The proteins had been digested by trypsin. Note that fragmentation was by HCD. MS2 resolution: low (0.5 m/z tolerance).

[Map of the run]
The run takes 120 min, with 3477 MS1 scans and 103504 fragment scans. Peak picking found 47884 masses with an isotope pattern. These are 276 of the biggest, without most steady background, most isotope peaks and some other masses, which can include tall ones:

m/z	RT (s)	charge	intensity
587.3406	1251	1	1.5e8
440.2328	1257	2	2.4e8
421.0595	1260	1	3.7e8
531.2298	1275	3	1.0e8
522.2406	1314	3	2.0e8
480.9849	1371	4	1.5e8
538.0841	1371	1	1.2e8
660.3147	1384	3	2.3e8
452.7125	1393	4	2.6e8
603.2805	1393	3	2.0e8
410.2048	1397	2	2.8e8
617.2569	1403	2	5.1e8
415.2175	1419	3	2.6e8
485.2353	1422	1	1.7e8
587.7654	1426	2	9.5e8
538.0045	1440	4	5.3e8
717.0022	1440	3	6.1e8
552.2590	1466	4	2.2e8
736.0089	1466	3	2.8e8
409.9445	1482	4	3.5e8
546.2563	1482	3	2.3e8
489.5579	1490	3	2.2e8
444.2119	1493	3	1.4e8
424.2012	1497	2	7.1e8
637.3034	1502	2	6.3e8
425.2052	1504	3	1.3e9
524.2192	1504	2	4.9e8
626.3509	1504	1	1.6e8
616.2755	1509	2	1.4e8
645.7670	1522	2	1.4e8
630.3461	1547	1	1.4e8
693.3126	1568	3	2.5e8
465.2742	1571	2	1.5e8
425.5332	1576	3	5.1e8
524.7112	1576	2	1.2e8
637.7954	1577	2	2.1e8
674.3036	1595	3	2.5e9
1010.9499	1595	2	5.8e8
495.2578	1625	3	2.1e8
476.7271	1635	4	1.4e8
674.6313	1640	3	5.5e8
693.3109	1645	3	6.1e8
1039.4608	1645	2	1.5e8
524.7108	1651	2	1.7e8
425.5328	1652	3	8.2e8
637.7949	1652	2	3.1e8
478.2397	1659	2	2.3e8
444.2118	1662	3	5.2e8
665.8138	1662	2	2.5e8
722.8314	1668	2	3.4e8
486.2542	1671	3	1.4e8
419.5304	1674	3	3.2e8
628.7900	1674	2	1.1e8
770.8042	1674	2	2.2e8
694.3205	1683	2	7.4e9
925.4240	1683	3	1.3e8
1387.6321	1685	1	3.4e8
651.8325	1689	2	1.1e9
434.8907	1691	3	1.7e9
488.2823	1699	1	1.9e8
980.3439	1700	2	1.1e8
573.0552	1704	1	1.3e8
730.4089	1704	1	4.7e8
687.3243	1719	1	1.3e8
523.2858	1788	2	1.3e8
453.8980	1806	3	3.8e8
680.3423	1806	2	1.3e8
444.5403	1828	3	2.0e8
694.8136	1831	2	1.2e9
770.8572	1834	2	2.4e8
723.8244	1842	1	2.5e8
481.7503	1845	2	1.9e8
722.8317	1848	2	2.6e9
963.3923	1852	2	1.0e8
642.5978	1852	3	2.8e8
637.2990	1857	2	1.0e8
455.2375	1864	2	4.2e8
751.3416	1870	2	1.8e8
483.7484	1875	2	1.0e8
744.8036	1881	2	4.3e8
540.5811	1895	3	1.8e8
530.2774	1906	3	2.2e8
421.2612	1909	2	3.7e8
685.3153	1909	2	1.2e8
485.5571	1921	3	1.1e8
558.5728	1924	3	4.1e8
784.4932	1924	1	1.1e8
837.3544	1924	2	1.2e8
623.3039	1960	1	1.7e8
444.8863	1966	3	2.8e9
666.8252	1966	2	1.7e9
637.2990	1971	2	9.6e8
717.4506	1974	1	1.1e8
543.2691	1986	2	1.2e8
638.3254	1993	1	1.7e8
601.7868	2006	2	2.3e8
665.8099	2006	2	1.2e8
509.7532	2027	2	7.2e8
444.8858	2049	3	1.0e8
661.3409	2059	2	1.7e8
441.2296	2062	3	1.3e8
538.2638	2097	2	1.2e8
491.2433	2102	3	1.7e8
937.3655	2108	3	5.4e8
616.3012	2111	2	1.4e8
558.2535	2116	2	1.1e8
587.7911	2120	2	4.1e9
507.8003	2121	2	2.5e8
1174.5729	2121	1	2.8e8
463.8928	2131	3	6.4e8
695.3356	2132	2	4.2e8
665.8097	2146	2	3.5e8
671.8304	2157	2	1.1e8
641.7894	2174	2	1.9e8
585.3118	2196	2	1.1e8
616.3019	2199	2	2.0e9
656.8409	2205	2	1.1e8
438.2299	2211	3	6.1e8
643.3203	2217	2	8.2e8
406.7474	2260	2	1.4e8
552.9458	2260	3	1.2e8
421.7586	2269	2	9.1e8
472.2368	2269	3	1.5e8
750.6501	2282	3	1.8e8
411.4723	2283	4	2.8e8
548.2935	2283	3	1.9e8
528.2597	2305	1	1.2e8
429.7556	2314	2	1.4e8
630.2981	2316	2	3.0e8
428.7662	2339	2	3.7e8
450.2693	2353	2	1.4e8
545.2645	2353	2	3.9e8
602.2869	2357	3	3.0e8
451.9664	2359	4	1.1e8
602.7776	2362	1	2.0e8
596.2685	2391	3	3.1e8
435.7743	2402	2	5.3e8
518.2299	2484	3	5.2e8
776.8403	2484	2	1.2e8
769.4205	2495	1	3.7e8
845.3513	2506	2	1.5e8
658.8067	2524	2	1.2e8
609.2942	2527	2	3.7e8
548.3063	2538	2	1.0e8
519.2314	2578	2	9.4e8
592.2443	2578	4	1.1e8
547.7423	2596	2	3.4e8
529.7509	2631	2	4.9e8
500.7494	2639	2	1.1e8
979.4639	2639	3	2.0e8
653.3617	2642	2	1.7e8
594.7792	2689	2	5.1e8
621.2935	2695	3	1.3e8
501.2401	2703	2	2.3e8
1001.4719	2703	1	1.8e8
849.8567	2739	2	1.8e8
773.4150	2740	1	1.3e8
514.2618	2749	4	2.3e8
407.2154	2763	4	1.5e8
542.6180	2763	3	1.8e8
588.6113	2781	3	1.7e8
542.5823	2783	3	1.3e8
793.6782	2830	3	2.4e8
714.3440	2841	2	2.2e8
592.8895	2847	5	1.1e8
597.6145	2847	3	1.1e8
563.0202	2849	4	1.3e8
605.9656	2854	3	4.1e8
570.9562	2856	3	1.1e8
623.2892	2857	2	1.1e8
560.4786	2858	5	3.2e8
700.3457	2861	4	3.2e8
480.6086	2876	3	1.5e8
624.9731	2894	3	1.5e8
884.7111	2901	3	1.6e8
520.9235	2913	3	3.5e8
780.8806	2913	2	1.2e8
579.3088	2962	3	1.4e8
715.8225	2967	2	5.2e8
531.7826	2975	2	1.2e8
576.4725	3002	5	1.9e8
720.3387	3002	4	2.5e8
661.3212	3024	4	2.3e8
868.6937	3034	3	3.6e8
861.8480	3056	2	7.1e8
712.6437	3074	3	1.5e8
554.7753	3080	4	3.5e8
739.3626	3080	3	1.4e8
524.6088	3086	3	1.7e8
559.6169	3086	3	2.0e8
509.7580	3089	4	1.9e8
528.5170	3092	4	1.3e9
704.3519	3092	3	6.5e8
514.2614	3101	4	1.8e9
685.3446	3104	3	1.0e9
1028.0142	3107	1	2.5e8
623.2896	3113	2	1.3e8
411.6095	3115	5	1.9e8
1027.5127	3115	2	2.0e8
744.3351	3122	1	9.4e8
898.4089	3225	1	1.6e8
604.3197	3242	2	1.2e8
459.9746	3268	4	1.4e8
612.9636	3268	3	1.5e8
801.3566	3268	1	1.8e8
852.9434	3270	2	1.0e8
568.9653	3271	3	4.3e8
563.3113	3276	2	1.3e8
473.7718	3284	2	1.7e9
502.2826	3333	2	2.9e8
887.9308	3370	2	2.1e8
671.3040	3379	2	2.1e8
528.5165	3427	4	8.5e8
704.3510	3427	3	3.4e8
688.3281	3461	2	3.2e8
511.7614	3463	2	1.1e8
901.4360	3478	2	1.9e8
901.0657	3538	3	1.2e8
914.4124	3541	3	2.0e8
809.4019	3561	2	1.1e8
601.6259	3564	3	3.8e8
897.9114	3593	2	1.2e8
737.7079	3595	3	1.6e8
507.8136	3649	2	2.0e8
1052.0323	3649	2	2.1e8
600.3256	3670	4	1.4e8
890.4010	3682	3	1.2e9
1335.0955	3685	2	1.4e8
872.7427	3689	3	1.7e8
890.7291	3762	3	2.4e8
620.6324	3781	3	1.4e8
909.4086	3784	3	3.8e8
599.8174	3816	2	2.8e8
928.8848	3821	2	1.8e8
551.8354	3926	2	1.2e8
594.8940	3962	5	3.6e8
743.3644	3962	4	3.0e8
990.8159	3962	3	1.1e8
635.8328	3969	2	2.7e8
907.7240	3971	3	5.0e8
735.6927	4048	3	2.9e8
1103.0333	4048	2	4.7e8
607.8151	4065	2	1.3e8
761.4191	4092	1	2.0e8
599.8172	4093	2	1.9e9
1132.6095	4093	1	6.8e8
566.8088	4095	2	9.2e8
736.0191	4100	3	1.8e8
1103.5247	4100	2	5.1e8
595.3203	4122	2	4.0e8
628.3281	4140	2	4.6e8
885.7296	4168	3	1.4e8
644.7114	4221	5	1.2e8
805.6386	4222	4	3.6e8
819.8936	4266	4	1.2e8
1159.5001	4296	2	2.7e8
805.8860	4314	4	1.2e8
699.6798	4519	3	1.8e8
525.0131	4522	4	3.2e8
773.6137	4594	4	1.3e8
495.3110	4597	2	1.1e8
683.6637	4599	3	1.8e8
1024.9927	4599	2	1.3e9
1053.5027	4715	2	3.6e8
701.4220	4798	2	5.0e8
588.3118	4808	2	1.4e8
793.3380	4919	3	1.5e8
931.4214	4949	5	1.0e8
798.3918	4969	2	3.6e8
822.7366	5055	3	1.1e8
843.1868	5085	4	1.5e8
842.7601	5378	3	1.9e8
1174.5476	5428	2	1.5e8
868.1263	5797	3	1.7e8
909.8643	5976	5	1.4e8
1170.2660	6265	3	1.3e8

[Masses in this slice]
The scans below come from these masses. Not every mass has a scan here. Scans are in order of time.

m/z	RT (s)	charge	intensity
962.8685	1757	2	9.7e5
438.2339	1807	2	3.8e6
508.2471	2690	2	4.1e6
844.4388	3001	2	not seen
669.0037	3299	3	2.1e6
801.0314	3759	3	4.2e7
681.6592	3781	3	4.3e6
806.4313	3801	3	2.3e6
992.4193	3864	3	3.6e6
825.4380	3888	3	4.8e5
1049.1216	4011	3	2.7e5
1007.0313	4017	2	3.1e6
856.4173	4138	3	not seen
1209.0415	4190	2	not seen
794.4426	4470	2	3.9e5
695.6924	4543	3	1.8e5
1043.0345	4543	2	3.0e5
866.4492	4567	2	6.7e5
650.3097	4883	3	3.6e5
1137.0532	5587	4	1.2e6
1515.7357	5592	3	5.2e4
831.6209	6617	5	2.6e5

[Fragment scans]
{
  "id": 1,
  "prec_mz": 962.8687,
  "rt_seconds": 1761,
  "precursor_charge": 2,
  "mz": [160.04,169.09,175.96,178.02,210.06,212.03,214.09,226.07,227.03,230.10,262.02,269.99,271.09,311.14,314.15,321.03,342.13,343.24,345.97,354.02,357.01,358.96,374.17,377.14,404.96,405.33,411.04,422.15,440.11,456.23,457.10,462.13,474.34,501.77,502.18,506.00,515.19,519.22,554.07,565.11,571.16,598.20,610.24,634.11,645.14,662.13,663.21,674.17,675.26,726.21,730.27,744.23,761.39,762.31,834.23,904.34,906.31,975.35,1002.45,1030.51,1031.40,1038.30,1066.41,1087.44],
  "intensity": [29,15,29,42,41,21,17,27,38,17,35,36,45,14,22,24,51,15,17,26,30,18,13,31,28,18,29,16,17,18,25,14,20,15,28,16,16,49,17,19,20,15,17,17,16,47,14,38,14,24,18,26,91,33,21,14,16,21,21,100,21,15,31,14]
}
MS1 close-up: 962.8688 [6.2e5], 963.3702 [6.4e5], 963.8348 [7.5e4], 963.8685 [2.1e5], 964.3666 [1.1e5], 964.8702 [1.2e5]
Matches:
1) (cam)-VGGAC(cam)C(cam)PM(ox)C(cam)PGDSTGTQP (40%)
2) none of these (60%)
Fragment assignments: 762.31 -> y_8; 214.09 -> b_2; 271.09 -> b_3; 342.13 -> b_4; 502.18 -> b_5; 662.13 -> b_6; 906.31 -> b_8; 1066.41 -> b_9; 226.07 -> y_2-H2O; 227.03 -> y_2-NH3; 314.15 -> a_4; 634.11 -> a_6; 1038.30 -> a_9; 663.21 -> b_6 13C

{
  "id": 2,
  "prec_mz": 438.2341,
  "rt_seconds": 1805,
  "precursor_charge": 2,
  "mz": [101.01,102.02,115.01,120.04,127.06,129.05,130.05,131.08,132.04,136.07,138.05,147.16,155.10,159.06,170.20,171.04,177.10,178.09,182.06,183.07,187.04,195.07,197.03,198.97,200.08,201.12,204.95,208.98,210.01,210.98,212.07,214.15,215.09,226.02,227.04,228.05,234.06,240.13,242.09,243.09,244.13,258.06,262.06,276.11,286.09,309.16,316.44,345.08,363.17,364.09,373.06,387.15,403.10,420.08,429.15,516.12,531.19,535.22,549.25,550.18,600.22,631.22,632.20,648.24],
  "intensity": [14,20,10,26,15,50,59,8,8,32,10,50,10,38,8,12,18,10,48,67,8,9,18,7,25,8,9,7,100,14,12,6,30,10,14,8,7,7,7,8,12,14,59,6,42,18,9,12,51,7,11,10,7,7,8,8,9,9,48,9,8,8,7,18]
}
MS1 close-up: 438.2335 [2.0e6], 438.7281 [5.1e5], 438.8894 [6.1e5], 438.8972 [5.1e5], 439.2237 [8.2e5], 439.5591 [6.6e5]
Matches:
1) QVVWTDK (90%)
2) KDTWTPK (5%)
Fragment assignments for the first candidate: 147.16 -> y_1; 262.06 -> y_2; 363.17 -> y_3; 549.25 -> y_4; 648.24 -> y_5; 129.05 -> y_1-H2O; 244.13 -> y_2-H2O; 631.22 -> y_5-NH3; 210.01 -> b_2-H2O; 309.16 -> b_3-H2O; 101.01 -> a_1; 200.08 -> a_2; 429.15 -> prec-H2O 2+; 159.06 -> immonium W; 364.09 -> y_3 13C; 550.18 -> y_4 13C

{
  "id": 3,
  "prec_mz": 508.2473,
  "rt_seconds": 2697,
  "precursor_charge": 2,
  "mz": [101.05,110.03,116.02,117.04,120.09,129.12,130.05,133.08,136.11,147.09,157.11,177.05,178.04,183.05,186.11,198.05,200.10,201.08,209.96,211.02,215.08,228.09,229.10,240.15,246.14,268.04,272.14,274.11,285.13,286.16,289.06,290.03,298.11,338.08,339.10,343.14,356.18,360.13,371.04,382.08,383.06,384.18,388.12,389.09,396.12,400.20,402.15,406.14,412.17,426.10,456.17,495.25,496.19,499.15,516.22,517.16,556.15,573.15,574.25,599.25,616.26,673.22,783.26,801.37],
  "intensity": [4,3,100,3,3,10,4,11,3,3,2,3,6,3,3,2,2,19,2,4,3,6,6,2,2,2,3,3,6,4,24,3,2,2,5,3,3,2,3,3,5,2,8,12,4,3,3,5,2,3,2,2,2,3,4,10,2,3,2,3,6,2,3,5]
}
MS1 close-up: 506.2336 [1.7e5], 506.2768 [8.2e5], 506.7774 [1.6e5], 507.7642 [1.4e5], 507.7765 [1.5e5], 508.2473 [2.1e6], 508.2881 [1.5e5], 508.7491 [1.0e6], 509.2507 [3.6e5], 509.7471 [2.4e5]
Matches:
1) DLC(cam)QVQGVP (99%)
Fragment assignments: 116.02 -> y_1; 215.08 -> y_2; 272.14 -> y_3; 400.20 -> y_4; 229.10 -> b_2; 389.09 -> b_3; 517.16 -> b_4; 616.26 -> b_5; 801.37 -> b_7; 211.02 -> b_2-H2O; 371.04 -> b_3-H2O; 599.25 -> b_5-NH3; 783.26 -> b_7-H2O; 201.08 -> a_2

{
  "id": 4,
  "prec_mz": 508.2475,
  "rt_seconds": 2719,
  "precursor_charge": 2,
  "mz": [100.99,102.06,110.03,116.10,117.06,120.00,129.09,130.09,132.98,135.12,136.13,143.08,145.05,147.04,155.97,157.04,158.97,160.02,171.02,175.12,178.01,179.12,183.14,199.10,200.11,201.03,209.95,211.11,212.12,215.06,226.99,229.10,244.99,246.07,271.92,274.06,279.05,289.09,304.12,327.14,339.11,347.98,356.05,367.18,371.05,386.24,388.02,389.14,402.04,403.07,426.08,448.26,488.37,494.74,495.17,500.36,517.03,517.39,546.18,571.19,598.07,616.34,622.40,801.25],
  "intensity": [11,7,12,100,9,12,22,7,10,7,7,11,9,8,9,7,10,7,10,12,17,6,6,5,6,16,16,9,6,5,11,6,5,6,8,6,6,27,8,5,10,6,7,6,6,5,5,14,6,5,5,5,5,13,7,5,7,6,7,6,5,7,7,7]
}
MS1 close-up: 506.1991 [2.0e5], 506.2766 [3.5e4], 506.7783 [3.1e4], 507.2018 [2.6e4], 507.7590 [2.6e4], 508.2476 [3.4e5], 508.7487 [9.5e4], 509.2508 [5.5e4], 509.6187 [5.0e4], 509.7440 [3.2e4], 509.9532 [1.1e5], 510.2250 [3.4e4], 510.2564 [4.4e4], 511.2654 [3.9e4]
The same precursor as scan 3 and at about the same time. The peaks in common include scan 3's b_2, b_3, b_4, b_5, b_7, y_1, y_2 and y_3.
Matches:
1) DLC(cam)QVQGVP (99%)
Fragment assignments: 116.10 -> y_1; 215.06 -> y_2; 271.92 -> y_3; 229.10 -> b_2; 389.14 -> b_3; 517.39 -> b_4; 616.34 -> b_5; 801.25 -> b_7; 371.05 -> b_3-H2O; 201.03 -> a_2

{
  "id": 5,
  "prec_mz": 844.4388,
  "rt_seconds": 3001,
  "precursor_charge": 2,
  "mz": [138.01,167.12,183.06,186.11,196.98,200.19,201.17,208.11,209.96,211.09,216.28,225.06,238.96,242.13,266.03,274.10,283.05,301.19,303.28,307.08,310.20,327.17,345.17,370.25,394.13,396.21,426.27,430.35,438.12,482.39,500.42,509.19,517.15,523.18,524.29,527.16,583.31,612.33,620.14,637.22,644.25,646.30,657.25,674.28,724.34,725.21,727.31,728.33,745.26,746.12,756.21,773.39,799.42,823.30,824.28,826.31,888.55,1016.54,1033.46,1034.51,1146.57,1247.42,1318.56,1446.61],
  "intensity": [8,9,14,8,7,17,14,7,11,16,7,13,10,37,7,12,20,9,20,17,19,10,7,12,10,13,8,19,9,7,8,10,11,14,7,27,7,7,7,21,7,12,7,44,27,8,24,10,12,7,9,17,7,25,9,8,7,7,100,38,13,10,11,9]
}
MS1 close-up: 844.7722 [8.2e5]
Matches:
1) LQQATLPIVSNTDC(cam)K (99%)
Fragment assignments: 307.08 -> y_2; 523.18 -> y_4; 637.22 -> y_5; 724.34 -> y_6; 823.30 -> y_7; 1033.46 -> y_9; 517.15 -> y_9 2+; 1146.57 -> y_10; 1318.56 -> y_12; 1446.61 -> y_13; 242.13 -> b_2; 370.25 -> b_3; 620.14 -> y_5-NH3; 1016.54 -> y_9-NH3; 225.06 -> b_2-NH3; 725.21 -> y_6 13C; 824.28 -> y_7 13C; 1034.51 -> y_9 13C

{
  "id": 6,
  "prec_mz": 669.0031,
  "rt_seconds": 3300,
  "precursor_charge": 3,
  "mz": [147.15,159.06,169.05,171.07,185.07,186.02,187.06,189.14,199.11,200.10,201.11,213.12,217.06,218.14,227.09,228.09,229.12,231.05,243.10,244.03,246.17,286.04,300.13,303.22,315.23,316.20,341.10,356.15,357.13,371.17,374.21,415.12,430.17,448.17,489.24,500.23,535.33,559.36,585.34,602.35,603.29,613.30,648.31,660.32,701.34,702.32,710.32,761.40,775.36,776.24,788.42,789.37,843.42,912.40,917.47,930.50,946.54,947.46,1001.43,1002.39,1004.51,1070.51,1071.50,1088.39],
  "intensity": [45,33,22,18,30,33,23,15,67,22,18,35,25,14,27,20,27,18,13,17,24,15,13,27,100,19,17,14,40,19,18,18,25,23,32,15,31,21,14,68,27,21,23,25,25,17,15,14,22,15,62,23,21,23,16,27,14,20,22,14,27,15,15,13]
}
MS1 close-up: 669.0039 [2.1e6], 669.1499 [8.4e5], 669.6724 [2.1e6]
Matches:
1) KELEIDDSASESVLDQVK (99%)
Fragment assignments: 147.15 -> y_1; 246.17 -> y_2; 374.21 -> y_3; 489.24 -> y_4; 602.35 -> y_5; 701.34 -> y_6; 788.42 -> y_7; 917.47 -> y_8; 1004.51 -> y_9; 371.17 -> b_3; 186.02 -> b_3 2+; 500.23 -> b_4; 613.30 -> b_5; 843.42 -> b_7; 1001.43 -> b_9; 229.12 -> y_2-NH3; 710.32 -> b_6-H2O; 912.40 -> b_8-H2O; 1070.51 -> b_10-H2O; 585.34 -> y_5-NH3 or a_5; 603.29 -> y_5 13C; 789.37 -> y_7 13C; 1002.39 -> b_9 13C

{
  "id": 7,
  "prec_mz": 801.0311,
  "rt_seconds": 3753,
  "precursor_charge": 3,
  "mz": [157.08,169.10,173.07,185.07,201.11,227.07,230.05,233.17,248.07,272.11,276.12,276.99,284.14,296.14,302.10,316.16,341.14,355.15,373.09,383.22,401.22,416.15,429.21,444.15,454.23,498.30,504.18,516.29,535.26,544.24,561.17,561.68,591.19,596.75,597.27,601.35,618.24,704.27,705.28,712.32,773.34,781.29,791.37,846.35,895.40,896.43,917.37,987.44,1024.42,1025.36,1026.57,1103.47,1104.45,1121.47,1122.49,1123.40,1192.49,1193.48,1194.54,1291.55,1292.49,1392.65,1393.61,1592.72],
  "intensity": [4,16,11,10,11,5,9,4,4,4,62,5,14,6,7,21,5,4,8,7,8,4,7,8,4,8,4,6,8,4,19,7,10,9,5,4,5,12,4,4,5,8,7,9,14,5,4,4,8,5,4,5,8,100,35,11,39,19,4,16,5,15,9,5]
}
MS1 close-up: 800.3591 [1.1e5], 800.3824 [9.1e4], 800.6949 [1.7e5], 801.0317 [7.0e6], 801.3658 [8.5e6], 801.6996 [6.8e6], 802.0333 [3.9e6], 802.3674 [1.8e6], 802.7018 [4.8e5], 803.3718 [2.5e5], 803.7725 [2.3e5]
Matches:
1) C(cam)DPAFLSITVAPENYM(cam)GSDTR (70%)
2) none of these (30%)
Fragment assignments: 276.12 -> y_2; 535.26 -> y_5; 1121.47 -> y_20 2+; 373.09 -> b_3; 444.15 -> b_4; 591.19 -> b_5; 704.27 -> b_6; 791.37 -> b_7; 1104.45 -> b_10; 157.08 -> y_1-H2O; 1592.72 -> y_14-H2O; 355.15 -> b_3-H2O; 773.34 -> b_7-H2O; 987.44 -> b_9-H2O; 248.07 -> a_2; 416.15 -> a_4

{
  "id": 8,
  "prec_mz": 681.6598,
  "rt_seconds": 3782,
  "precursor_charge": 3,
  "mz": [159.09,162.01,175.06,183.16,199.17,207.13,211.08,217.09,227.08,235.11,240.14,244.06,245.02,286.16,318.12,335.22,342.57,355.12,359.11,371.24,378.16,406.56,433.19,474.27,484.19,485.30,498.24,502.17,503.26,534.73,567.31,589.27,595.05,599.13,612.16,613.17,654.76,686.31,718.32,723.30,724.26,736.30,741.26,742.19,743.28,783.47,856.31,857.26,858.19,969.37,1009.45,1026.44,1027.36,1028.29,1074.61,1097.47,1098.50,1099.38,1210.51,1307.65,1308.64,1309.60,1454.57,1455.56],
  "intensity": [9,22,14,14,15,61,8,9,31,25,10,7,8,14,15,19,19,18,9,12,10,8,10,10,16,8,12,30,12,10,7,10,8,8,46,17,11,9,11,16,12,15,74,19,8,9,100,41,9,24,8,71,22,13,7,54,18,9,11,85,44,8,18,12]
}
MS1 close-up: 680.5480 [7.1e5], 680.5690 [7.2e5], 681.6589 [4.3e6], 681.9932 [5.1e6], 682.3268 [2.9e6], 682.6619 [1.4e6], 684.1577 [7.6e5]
Matches:
1) FSPEKFPLAGLDENYC(cam)R (99%)
Fragment assignments: 175.06 -> y_1; 335.22 -> y_2; 498.24 -> y_3; 612.16 -> y_4; 741.26 -> y_5; 371.24 -> y_5 2+; 856.31 -> y_6; 969.37 -> y_7; 1026.44 -> y_8; 1097.47 -> y_9; 1210.51 -> y_10; 1307.65 -> y_11; 654.76 -> y_11 2+; 1454.57 -> y_12; 235.11 -> b_2; 589.27 -> b_5; 736.30 -> b_6; 1074.61 -> b_10; 318.12 -> y_2-NH3; 723.30 -> y_5-H2O; 217.09 -> b_2-H2O; 718.32 -> b_6-H2O; 207.13 -> a_2; 433.19 -> a_4; 613.17 -> y_4 13C; 742.19 -> y_5 13C; 857.26 -> y_6 13C; 1027.36 -> y_8 13C; 1098.50 -> y_9 13C; 1308.64 -> y_11 13C; 1455.56 -> y_12 13C

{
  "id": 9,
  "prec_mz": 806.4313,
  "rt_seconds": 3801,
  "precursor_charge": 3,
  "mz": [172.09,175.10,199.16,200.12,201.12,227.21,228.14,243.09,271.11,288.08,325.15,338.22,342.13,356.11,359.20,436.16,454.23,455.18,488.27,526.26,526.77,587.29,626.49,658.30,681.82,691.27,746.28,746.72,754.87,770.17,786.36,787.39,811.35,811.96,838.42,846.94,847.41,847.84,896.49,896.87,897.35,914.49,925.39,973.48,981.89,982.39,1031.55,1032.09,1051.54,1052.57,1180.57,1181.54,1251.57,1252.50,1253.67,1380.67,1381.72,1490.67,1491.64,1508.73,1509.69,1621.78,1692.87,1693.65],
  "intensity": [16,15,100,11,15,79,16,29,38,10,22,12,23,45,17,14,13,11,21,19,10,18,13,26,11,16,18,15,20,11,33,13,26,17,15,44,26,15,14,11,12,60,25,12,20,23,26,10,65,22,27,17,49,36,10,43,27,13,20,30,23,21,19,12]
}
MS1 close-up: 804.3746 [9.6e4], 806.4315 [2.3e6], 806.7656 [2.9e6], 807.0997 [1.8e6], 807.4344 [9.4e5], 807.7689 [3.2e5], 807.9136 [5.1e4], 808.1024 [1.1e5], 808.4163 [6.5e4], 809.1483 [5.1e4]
Matches:
1) LLEVNGVALQEAEHQQAVEALR (99%)
Fragment assignments: 175.10 -> y_1; 288.08 -> y_2; 359.20 -> y_3; 488.27 -> y_4; 587.29 -> y_5; 658.30 -> y_6; 786.36 -> y_7; 914.49 -> y_8; 1051.54 -> y_9; 526.26 -> y_9 2+; 1180.57 -> y_10; 1251.57 -> y_11; 626.49 -> y_11 2+; 1380.67 -> y_12; 691.27 -> y_12 2+; 1508.73 -> y_13; 754.87 -> y_13 2+; 1621.78 -> y_14; 811.35 -> y_14 2+; 1692.87 -> y_15; 846.94 -> y_15 2+; 896.87 -> y_16 2+; 925.39 -> y_17 2+; 982.39 -> y_18 2+; 1031.55 -> y_19 2+; 227.21 -> b_2; 356.11 -> b_3; 271.11 -> y_2-NH3; 342.13 -> y_3-NH3; 681.82 -> y_12-H2O 2+; 1490.67 -> y_13-H2O; 338.22 -> b_3-H2O; 199.16 -> a_2; 787.39 -> y_7 13C; 1052.57 -> y_9 13C; 1181.54 -> y_10 13C; 1252.50 -> y_11 13C; 1381.72 -> y_12 13C; 1509.69 -> y_13 13C

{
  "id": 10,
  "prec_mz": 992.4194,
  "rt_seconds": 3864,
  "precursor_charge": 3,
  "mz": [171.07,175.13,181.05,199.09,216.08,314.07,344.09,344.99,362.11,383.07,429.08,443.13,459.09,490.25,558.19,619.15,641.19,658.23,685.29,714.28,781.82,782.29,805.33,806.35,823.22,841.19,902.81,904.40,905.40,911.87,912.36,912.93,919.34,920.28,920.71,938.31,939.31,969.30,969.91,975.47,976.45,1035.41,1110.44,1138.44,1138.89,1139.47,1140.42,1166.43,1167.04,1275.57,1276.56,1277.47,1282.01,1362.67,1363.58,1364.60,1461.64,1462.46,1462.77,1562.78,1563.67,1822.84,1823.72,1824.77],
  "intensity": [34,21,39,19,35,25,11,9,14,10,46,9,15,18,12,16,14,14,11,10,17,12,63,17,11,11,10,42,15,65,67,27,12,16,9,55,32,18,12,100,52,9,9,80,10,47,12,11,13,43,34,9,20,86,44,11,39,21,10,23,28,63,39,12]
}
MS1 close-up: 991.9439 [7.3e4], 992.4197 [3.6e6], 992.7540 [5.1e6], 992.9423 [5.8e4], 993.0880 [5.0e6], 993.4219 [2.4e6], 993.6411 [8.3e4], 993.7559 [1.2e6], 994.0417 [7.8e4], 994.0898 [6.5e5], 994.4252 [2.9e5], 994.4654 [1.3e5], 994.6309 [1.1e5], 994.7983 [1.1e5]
Matches:
1) SQPTDDSC(cam)FDPYTVSHYAVGEEWER (99%)
Fragment assignments: 175.13 -> y_1; 490.25 -> y_3; 619.15 -> y_4; 805.33 -> y_6; 904.40 -> y_7; 975.47 -> y_8; 1138.44 -> y_9; 1275.57 -> y_10; 1362.67 -> y_11; 1461.64 -> y_12; 1562.78 -> y_13; 781.82 -> y_13 2+; 1822.84 -> y_15; 912.36 -> y_15 2+; 969.30 -> y_16 2+; 1166.43 -> y_19 2+; 1282.01 -> y_21 2+; 920.71 -> y_23 3+; 216.08 -> b_2; 919.34 -> b_16 2+; 199.09 -> b_2-NH3; 714.28 -> b_7-NH3; 806.35 -> y_6 13C; 905.40 -> y_7 13C; 976.45 -> y_8 13C; 1276.56 -> y_10 13C; 1363.58 -> y_11 13C; 1462.46 -> y_12 13C; 1563.67 -> y_13 13C; 1823.72 -> y_15 13C

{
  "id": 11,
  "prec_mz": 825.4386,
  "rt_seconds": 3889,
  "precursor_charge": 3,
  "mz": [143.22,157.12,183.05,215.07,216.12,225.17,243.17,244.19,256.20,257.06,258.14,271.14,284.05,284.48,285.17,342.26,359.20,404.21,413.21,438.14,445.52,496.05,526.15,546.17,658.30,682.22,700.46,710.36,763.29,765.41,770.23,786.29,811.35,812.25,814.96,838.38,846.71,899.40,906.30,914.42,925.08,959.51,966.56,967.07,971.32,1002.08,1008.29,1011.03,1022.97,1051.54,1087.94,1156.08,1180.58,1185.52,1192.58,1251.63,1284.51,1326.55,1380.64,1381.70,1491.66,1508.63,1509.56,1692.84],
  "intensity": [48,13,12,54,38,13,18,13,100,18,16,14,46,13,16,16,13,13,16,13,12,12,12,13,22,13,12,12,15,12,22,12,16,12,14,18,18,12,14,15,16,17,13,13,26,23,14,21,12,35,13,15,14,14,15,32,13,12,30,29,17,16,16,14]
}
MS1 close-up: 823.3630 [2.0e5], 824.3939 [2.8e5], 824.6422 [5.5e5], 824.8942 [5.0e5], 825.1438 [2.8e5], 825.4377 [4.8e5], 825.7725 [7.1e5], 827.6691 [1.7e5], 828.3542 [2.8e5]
Compared with scan 9, this peptide measures about 57.02 Da heavier. Recurring here: that scan's y_9, y_10, y_11, y_12, y_13, y_14 2+, y_15 and y_17 2+. Shifted by that mass: that scan's b_2 to 284.05, b_3 to 413.21.
Matches:
1) (cam)-LLEVNGVALQEAEHQQAVEALR (60%)
2) none of these (40%)
Fragment assignments: 359.20 -> y_3; 658.30 -> y_6; 786.29 -> y_7; 914.42 -> y_8; 1051.54 -> y_9; 1180.58 -> y_10; 1251.63 -> y_11; 1380.64 -> y_12; 1508.63 -> y_13; 811.35 -> y_14 2+; 1692.84 -> y_15; 925.08 -> y_17 2+; 284.05 -> b_2; 413.21 -> b_3; 966.56 -> b_9; 157.12 -> y_1-H2O; 271.14 -> y_2-NH3; 1491.66 -> y_13-NH3; 765.41 -> b_7-NH3; 256.20 -> a_2; 342.26 -> b_6 2+ or y_3-NH3; 1381.70 -> y_12 13C; 1509.56 -> y_13 13C

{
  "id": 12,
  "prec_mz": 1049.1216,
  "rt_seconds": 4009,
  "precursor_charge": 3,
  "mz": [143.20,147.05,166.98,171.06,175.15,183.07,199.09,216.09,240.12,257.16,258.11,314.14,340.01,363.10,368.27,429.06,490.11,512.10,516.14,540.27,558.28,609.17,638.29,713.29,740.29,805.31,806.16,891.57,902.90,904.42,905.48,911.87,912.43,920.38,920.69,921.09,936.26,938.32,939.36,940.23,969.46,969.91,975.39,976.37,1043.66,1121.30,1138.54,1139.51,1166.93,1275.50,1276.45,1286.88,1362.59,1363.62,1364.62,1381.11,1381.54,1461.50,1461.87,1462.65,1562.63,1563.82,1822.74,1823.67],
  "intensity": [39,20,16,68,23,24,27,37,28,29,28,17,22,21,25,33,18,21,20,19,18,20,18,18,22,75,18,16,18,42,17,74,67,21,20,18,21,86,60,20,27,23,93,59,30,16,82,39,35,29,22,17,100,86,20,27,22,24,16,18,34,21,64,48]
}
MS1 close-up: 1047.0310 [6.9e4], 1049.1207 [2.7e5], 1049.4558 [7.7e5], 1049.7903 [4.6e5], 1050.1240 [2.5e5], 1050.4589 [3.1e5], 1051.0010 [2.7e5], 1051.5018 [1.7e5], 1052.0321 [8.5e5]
Against scan 10, the neutral mass is about 170.11 Da heavier. Shared peaks include that scan's y_10, y_11, y_12, y_13, y_15, y_15 2+, y_16 2+ and y_23 3+.
Matches:
1) GLSQPTDDSC(cam)FDPYTVSHYAVGEEWER (99%)
Fragment assignments: 175.15 -> y_1; 490.11 -> y_3; 805.31 -> y_6; 904.42 -> y_7; 975.39 -> y_8; 1138.54 -> y_9; 1275.50 -> y_10; 638.29 -> y_10 2+; 1362.59 -> y_11; 1461.50 -> y_12; 1562.63 -> y_13; 1822.74 -> y_15; 911.87 -> y_15 2+; 969.46 -> y_16 2+; 1166.93 -> y_19 2+; 920.69 -> y_23 3+; 171.06 -> b_2; 936.26 -> b_17 2+; 1121.30 -> b_20 2+; 902.90 -> y_15-H2O 2+; 240.12 -> b_3-H2O; 143.20 -> a_2; 806.16 -> y_6 13C; 905.48 -> y_7 13C; 976.37 -> y_8 13C; 1139.51 -> y_9 13C; 1276.45 -> y_10 13C; 1363.62 -> y_11 13C; 1563.82 -> y_13 13C; 1823.67 -> y_15 13C

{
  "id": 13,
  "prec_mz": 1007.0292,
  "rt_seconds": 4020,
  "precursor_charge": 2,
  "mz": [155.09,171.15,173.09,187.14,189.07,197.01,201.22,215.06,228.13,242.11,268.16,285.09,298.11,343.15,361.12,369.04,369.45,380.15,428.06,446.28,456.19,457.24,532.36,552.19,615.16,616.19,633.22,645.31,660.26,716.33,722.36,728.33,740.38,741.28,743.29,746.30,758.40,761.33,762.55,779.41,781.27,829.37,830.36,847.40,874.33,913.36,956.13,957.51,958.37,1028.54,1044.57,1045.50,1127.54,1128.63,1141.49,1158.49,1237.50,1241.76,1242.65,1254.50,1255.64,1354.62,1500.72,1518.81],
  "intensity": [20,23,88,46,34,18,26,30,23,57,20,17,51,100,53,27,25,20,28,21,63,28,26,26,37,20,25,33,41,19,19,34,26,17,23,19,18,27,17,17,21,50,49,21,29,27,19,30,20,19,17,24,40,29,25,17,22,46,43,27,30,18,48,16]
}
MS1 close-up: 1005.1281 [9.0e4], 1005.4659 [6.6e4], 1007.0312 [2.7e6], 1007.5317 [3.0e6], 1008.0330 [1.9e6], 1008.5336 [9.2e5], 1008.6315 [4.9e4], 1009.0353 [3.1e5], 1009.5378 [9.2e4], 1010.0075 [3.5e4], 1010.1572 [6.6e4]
Matches:
1) STATINGLKPGVDYTITVY (90%)
Fragment assignments: 874.33 -> y_7; 1127.54 -> y_10; 1255.64 -> y_11; 189.07 -> b_2; 361.12 -> b_4; 645.31 -> b_7; 758.40 -> b_8; 1254.50 -> b_13; 1518.81 -> b_15; 171.15 -> b_2-H2O; 242.11 -> b_3-H2O; 343.15 -> b_4-H2O; 456.19 -> b_5-H2O; 740.38 -> b_8-H2O; 1500.72 -> b_15-H2O; 446.28 -> a_5; 1128.63 -> y_10 13C

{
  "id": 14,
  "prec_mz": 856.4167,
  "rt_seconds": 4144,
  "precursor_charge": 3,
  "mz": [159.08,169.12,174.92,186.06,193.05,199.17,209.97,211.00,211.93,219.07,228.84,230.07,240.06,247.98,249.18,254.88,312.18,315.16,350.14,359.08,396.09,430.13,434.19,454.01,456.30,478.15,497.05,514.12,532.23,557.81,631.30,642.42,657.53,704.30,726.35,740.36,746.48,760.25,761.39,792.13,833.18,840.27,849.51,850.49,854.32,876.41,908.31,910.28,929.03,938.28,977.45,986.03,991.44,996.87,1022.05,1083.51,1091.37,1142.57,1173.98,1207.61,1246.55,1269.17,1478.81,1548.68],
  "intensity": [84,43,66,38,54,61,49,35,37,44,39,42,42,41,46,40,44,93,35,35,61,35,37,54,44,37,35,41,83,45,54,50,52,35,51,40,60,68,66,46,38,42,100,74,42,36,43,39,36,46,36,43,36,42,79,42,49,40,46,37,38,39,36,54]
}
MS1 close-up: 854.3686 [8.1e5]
Matches: no confident match

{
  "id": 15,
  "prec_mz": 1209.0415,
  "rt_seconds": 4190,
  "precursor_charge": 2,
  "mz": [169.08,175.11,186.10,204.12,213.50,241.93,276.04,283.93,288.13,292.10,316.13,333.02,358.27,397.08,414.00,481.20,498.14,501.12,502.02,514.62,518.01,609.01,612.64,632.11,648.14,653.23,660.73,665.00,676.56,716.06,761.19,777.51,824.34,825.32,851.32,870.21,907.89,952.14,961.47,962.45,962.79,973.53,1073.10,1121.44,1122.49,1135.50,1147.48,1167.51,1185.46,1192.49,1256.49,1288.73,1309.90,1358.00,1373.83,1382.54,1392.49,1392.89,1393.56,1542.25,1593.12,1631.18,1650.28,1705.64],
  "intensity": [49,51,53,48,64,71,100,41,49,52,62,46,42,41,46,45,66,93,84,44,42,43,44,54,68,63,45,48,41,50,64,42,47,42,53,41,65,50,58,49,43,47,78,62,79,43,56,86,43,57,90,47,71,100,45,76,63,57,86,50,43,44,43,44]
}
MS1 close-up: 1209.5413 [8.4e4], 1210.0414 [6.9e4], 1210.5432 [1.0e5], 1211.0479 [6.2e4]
Matches:
1) (cam)-C(cam)DPAFLSITVAPENYM(ox)GSDTR (40%)
2) none of these (60%)
Fragment assignments: 175.11 -> y_1; 276.04 -> y_2; 1185.46 -> y_10; 1256.49 -> y_11; 333.02 -> b_2; 501.12 -> b_4; 648.14 -> b_5; 761.19 -> b_6; 961.47 -> b_8

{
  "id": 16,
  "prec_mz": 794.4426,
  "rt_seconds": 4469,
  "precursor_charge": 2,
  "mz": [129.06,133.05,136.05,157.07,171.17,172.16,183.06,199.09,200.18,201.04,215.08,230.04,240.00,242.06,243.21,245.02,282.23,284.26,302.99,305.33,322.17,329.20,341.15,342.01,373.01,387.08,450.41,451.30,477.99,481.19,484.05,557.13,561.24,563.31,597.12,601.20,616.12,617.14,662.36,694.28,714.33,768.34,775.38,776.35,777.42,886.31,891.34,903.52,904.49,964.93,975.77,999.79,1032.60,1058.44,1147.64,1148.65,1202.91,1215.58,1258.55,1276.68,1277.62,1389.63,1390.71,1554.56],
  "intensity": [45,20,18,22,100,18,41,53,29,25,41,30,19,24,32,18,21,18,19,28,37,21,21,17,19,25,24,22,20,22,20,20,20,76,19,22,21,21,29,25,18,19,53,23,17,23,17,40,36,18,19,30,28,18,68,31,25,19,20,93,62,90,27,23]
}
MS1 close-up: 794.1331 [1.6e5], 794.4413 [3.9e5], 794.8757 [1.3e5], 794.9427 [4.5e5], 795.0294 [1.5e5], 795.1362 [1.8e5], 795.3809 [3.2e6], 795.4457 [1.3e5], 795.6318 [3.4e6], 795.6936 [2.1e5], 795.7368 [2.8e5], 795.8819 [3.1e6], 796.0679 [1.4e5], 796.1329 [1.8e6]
Matches:
1) VVIEDEQLVLGAFR (99%)
Fragment assignments: 322.17 -> y_2; 563.31 -> y_5; 662.36 -> y_6; 775.38 -> y_7; 903.52 -> y_8; 1032.60 -> y_9; 1147.64 -> y_10; 1276.68 -> y_11; 1389.63 -> y_12; 199.09 -> b_2; 157.07 -> y_1-H2O; 171.17 -> a_2; 284.26 -> a_3; 776.35 -> y_7 13C; 1148.65 -> y_10 13C; 1277.62 -> y_11 13C; 1390.71 -> y_12 13C

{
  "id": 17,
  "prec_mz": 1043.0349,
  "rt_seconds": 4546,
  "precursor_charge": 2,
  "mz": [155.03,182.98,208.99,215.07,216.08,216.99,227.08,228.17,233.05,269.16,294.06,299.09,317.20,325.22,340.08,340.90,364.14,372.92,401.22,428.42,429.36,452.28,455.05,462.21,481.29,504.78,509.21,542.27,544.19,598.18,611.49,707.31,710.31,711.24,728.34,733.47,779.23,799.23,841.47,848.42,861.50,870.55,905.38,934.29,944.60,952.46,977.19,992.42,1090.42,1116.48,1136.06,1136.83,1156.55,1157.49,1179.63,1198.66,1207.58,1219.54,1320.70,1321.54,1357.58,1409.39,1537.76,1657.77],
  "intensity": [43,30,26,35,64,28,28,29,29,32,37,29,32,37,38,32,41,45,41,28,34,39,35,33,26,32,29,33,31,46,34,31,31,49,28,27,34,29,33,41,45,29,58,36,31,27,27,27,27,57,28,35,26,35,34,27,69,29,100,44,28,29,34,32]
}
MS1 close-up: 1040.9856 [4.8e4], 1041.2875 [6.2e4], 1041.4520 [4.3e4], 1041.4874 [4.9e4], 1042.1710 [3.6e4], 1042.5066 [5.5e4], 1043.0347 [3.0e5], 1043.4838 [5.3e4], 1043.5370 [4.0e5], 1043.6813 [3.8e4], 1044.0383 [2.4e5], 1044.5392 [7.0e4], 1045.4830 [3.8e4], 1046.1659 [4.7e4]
Matches:
1) NTDAAAALLASHAIQGTLSYP (90%)
Fragment assignments: 1357.58 -> y_13; 216.08 -> b_2; 544.19 -> b_6; 728.34 -> b_8; 841.47 -> b_9; 1207.58 -> b_13; 1320.70 -> b_14; 1156.55 -> y_11-NH3; 598.18 -> b_7-NH3; 710.31 -> b_8-H2O; 711.24 -> b_8-NH3; 977.19 -> y_20-H2O 2+ or b_20-NH3 2+; 1321.54 -> b_14 13C

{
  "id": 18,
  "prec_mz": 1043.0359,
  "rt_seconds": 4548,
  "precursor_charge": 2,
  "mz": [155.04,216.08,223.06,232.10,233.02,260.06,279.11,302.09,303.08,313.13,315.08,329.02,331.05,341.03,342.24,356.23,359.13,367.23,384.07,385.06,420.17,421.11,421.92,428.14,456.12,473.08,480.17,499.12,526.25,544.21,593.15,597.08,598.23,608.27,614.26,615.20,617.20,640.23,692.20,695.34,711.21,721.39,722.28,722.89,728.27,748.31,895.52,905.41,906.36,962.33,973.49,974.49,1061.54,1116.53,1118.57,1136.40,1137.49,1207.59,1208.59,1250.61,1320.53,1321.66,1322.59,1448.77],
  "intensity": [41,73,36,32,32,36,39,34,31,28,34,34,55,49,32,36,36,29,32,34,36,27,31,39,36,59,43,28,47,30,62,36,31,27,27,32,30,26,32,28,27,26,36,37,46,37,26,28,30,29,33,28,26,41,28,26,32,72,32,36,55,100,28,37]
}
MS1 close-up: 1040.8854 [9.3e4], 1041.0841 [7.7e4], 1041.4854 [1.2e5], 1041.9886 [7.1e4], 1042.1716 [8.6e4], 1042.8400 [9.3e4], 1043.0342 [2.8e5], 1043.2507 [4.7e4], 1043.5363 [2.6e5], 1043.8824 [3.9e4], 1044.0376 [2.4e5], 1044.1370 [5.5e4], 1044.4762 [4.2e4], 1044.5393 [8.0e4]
The same precursor as scan 17 and at about the same time. Shared peaks include scan 17's b_2, b_6, b_8, b_13 and b_14.
Matches:
1) NTDAAAALLASHAIQGTLSYP (99%)
Fragment assignments: 279.11 -> y_2; 216.08 -> b_2; 331.05 -> b_3; 473.08 -> b_5; 544.21 -> b_6; 615.20 -> b_7; 728.27 -> b_8; 1136.40 -> b_12; 1207.59 -> b_13; 1320.53 -> b_14; 1448.77 -> b_15; 313.13 -> b_3-H2O; 384.07 -> b_4-H2O; 385.06 -> b_4-NH3; 456.12 -> b_5-NH3; 526.25 -> b_6-H2O; 711.21 -> b_8-NH3; 1118.57 -> b_12-H2O; 614.26 -> y_12-H2O 2+ or y_12-NH3 2+; 1208.59 -> b_13 13C

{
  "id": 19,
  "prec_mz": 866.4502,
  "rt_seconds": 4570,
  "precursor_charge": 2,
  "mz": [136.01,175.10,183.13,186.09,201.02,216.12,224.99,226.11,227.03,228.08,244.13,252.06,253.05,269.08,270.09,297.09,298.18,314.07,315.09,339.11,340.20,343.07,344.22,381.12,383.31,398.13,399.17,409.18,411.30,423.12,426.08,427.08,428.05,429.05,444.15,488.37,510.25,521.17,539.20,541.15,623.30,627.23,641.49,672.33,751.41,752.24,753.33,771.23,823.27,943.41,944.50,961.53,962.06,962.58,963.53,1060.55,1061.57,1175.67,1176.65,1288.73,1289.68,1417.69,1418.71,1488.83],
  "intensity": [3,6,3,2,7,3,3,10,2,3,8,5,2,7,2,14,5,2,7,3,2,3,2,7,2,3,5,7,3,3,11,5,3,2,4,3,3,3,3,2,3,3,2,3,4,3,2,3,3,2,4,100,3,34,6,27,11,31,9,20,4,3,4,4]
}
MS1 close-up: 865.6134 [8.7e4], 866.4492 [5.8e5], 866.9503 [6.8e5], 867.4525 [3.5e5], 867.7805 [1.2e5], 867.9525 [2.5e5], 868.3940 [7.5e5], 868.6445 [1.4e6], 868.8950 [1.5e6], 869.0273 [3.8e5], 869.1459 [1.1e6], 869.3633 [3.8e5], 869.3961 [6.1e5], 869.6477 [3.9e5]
Matches:
1) ENAELDVPIQSIFTR (99%)
Fragment assignments: 175.10 -> y_1; 423.12 -> y_3; 623.30 -> y_5; 751.41 -> y_6; 961.53 -> y_8; 1060.55 -> y_9; 1175.67 -> y_10; 1288.73 -> y_11; 1417.69 -> y_12; 1488.83 -> y_13; 244.13 -> b_2; 315.09 -> b_3; 444.15 -> b_4; 672.33 -> b_6; 771.23 -> b_7; 944.50 -> y_8-NH3; 226.11 -> b_2-H2O; 297.09 -> b_3-H2O; 426.08 -> b_4-H2O; 539.20 -> b_5-H2O; 216.12 -> a_2; 1061.57 -> y_9 13C; 1176.65 -> y_10 13C; 1289.68 -> y_11 13C

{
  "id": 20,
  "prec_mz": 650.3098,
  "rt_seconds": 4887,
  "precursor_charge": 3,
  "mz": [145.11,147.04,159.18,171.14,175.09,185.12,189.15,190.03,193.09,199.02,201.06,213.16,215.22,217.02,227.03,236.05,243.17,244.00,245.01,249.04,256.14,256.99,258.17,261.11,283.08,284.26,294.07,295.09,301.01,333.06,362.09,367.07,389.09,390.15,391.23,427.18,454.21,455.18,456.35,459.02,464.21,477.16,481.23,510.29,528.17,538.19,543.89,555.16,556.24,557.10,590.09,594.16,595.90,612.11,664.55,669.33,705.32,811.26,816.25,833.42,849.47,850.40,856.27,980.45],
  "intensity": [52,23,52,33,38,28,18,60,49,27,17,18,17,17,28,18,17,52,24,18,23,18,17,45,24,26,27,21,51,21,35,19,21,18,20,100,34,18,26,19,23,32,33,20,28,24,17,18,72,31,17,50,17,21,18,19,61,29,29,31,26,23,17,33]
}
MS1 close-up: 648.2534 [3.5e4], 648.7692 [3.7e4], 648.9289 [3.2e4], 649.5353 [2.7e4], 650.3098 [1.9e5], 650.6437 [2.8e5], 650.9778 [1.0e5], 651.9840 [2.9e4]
Matches:
1) (cam)-DQPTIDEIFQDLDTNK (60%)
2) D(cam)QPTIDEIFQDLDTNK (10%)
3) none of these (30%)
Fragment assignments for the first candidate: 147.04 -> y_1; 261.11 -> y_2; 362.09 -> y_3; 477.16 -> y_4; 705.32 -> y_6; 833.42 -> y_7; 980.45 -> y_8; 669.33 -> y_11 2+; 301.01 -> b_2; 856.27 -> b_7; 283.08 -> b_2-H2O; 145.11 -> a_1; 612.11 -> b_5 or y_10 2+

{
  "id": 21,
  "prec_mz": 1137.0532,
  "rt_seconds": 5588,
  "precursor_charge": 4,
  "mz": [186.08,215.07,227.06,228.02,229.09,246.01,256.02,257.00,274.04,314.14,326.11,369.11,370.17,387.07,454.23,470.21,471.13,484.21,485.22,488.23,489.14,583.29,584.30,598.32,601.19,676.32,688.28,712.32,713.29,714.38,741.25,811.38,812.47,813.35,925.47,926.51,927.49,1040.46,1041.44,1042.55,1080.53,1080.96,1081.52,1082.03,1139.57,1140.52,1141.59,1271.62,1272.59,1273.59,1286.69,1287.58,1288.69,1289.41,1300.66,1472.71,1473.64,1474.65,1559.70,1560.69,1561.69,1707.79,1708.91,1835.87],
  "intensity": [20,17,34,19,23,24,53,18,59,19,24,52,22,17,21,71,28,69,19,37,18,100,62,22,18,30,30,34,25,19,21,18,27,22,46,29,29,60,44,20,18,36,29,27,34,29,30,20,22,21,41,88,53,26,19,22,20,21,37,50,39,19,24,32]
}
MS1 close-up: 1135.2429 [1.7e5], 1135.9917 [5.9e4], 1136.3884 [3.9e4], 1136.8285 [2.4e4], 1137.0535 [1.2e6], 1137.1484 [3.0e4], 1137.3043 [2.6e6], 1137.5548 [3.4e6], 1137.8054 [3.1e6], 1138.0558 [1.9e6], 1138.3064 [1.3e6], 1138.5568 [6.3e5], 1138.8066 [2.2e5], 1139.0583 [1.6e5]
Matches:
1) (cam)-DTLTISGKPEVTC(cam)VVVDVGQDDPEVQFSWFVDNVEVHTAR (40%)
2) none of these (60%)
Fragment assignments: 246.01 -> y_2; 484.21 -> y_4; 583.29 -> y_5; 712.32 -> y_6; 811.38 -> y_7; 925.47 -> y_8; 1040.46 -> y_9; 1139.57 -> y_10; 1286.69 -> y_11; 1472.71 -> y_12; 1559.70 -> y_13; 1080.96 -> y_18 2+; 274.04 -> b_2; 387.07 -> b_3; 488.23 -> b_4; 601.19 -> b_5; 688.28 -> b_6; 229.09 -> y_2-NH3; 256.02 -> b_2-H2O; 369.11 -> b_3-H2O; 470.21 -> b_4-H2O; 1081.52 -> b_10-H2O; 1271.62 -> a_12; 471.13 -> b_4-H2O 13C; 485.22 -> y_4 13C; 926.51 -> y_8 13C; 1041.44 -> y_9 13C; 1140.52 -> y_10 13C; 1473.64 -> y_12 13C

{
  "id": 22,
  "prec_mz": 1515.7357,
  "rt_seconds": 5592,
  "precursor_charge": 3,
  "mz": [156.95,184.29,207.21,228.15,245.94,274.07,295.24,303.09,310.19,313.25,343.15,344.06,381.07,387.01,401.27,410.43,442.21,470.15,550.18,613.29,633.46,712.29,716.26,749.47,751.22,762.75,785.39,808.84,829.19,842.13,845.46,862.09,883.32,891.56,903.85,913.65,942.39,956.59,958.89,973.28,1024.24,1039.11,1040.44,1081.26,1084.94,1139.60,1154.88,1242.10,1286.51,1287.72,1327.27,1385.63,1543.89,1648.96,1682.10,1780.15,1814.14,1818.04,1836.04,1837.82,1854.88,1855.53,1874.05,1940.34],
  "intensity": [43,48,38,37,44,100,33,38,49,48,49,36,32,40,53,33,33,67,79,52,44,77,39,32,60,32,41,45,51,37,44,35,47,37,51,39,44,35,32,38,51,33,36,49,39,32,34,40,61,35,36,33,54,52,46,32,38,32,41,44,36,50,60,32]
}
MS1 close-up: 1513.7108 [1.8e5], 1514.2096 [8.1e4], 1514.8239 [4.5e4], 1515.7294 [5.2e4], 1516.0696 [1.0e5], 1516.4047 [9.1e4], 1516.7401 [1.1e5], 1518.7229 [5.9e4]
Matches:
1) (cam)-DTLTISGKPEVTC(cam)VVVDVGQDDPEVQFSWFVDNVEVHTAR (35%)
2) none of these (65%)
Fragment assignments: 712.29 -> y_6; 1040.44 -> y_9; 1139.60 -> y_10; 1286.51 -> y_11; 1543.89 -> y_27 2+; 274.07 -> b_2; 387.01 -> b_3; 550.18 -> b_10 2+; 1242.10 -> b_23 2+; 228.15 -> y_2-H2O; 245.94 -> y_2 or a_2

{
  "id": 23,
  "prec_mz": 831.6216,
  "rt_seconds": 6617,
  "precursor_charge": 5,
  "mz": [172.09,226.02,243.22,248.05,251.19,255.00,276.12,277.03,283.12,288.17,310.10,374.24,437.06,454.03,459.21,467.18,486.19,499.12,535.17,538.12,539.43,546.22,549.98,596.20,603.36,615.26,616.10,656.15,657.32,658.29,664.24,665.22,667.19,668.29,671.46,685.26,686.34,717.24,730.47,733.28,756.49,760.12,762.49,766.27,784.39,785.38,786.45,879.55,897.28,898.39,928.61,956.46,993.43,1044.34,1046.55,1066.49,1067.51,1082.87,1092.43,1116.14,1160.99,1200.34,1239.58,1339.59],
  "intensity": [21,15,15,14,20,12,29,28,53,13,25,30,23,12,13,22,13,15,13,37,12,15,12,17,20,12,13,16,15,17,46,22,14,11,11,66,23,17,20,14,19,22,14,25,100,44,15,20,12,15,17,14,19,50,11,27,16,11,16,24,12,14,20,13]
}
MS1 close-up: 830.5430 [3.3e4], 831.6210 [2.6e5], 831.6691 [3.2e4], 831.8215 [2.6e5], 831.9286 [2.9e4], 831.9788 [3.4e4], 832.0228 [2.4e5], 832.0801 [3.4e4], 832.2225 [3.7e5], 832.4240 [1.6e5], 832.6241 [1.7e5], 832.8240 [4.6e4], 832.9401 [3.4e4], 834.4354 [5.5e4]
Matches:
1) LHTDAFVPGQPFELQFLVLENEYQVFVNSKPIC(cam)QF (90%)
Fragment assignments: 454.03 -> y_3; 664.24 -> y_5; 879.55 -> y_7; 993.43 -> y_8; 1092.43 -> y_9; 1239.58 -> y_10; 251.19 -> b_2; 467.18 -> b_4; 538.12 -> b_5; 685.26 -> b_6; 784.39 -> b_7; 1066.49 -> b_10; 276.12 -> y_2-H2O; 667.19 -> b_6-H2O; 766.27 -> b_7-H2O; 665.22 -> y_5 13C; 686.34 -> b_6 13C; 785.38 -> b_7 13C; 1067.51 -> b_10 13C

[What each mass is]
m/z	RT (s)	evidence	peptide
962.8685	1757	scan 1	(cam)-VGGAC(cam)C(cam)PM(ox)C(cam)PGDSTGTQP (only a guess)
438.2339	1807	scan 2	QVVWTDK
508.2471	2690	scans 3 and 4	DLC(cam)QVQGVP
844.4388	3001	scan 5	LQQATLPIVSNTDC(cam)K
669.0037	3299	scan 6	KELEIDDSASESVLDQVK
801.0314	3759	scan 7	C(cam)DPAFLSITVAPENYM(cam)GSDTR (uncertain)
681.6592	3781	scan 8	FSPEKFPLAGLDENYC(cam)R
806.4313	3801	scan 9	LLEVNGVALQEAEHQQAVEALR
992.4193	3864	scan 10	SQPTDDSC(cam)FDPYTVSHYAVGEEWER
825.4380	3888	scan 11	(cam)-LLEVNGVALQEAEHQQAVEALR (uncertain)
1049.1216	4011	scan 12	GLSQPTDDSC(cam)FDPYTVSHYAVGEEWER
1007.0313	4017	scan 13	STATINGLKPGVDYTITVY
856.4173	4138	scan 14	unknown
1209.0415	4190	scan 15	(cam)-C(cam)DPAFLSITVAPENYM(ox)GSDTR (only a guess)
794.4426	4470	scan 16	VVIEDEQLVLGAFR
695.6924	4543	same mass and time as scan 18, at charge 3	NTDAAAALLASHAIQGTLSYP
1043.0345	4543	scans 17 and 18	NTDAAAALLASHAIQGTLSYP
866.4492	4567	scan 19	ENAELDVPIQSIFTR
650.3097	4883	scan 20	(cam)-DQPTIDEIFQDLDTNK (uncertain)
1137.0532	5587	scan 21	(cam)-DTLTISGKPEVTC(cam)VVVDVGQDDPEVQFSWFVDNVEVHTAR (only a guess)
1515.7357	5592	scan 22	(cam)-DTLTISGKPEVTC(cam)VVVDVGQDDPEVQFSWFVDNVEVHTAR (only a guess)
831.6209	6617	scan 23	LHTDAFVPGQPFELQFLVLENEYQVFVNSKPIC(cam)QF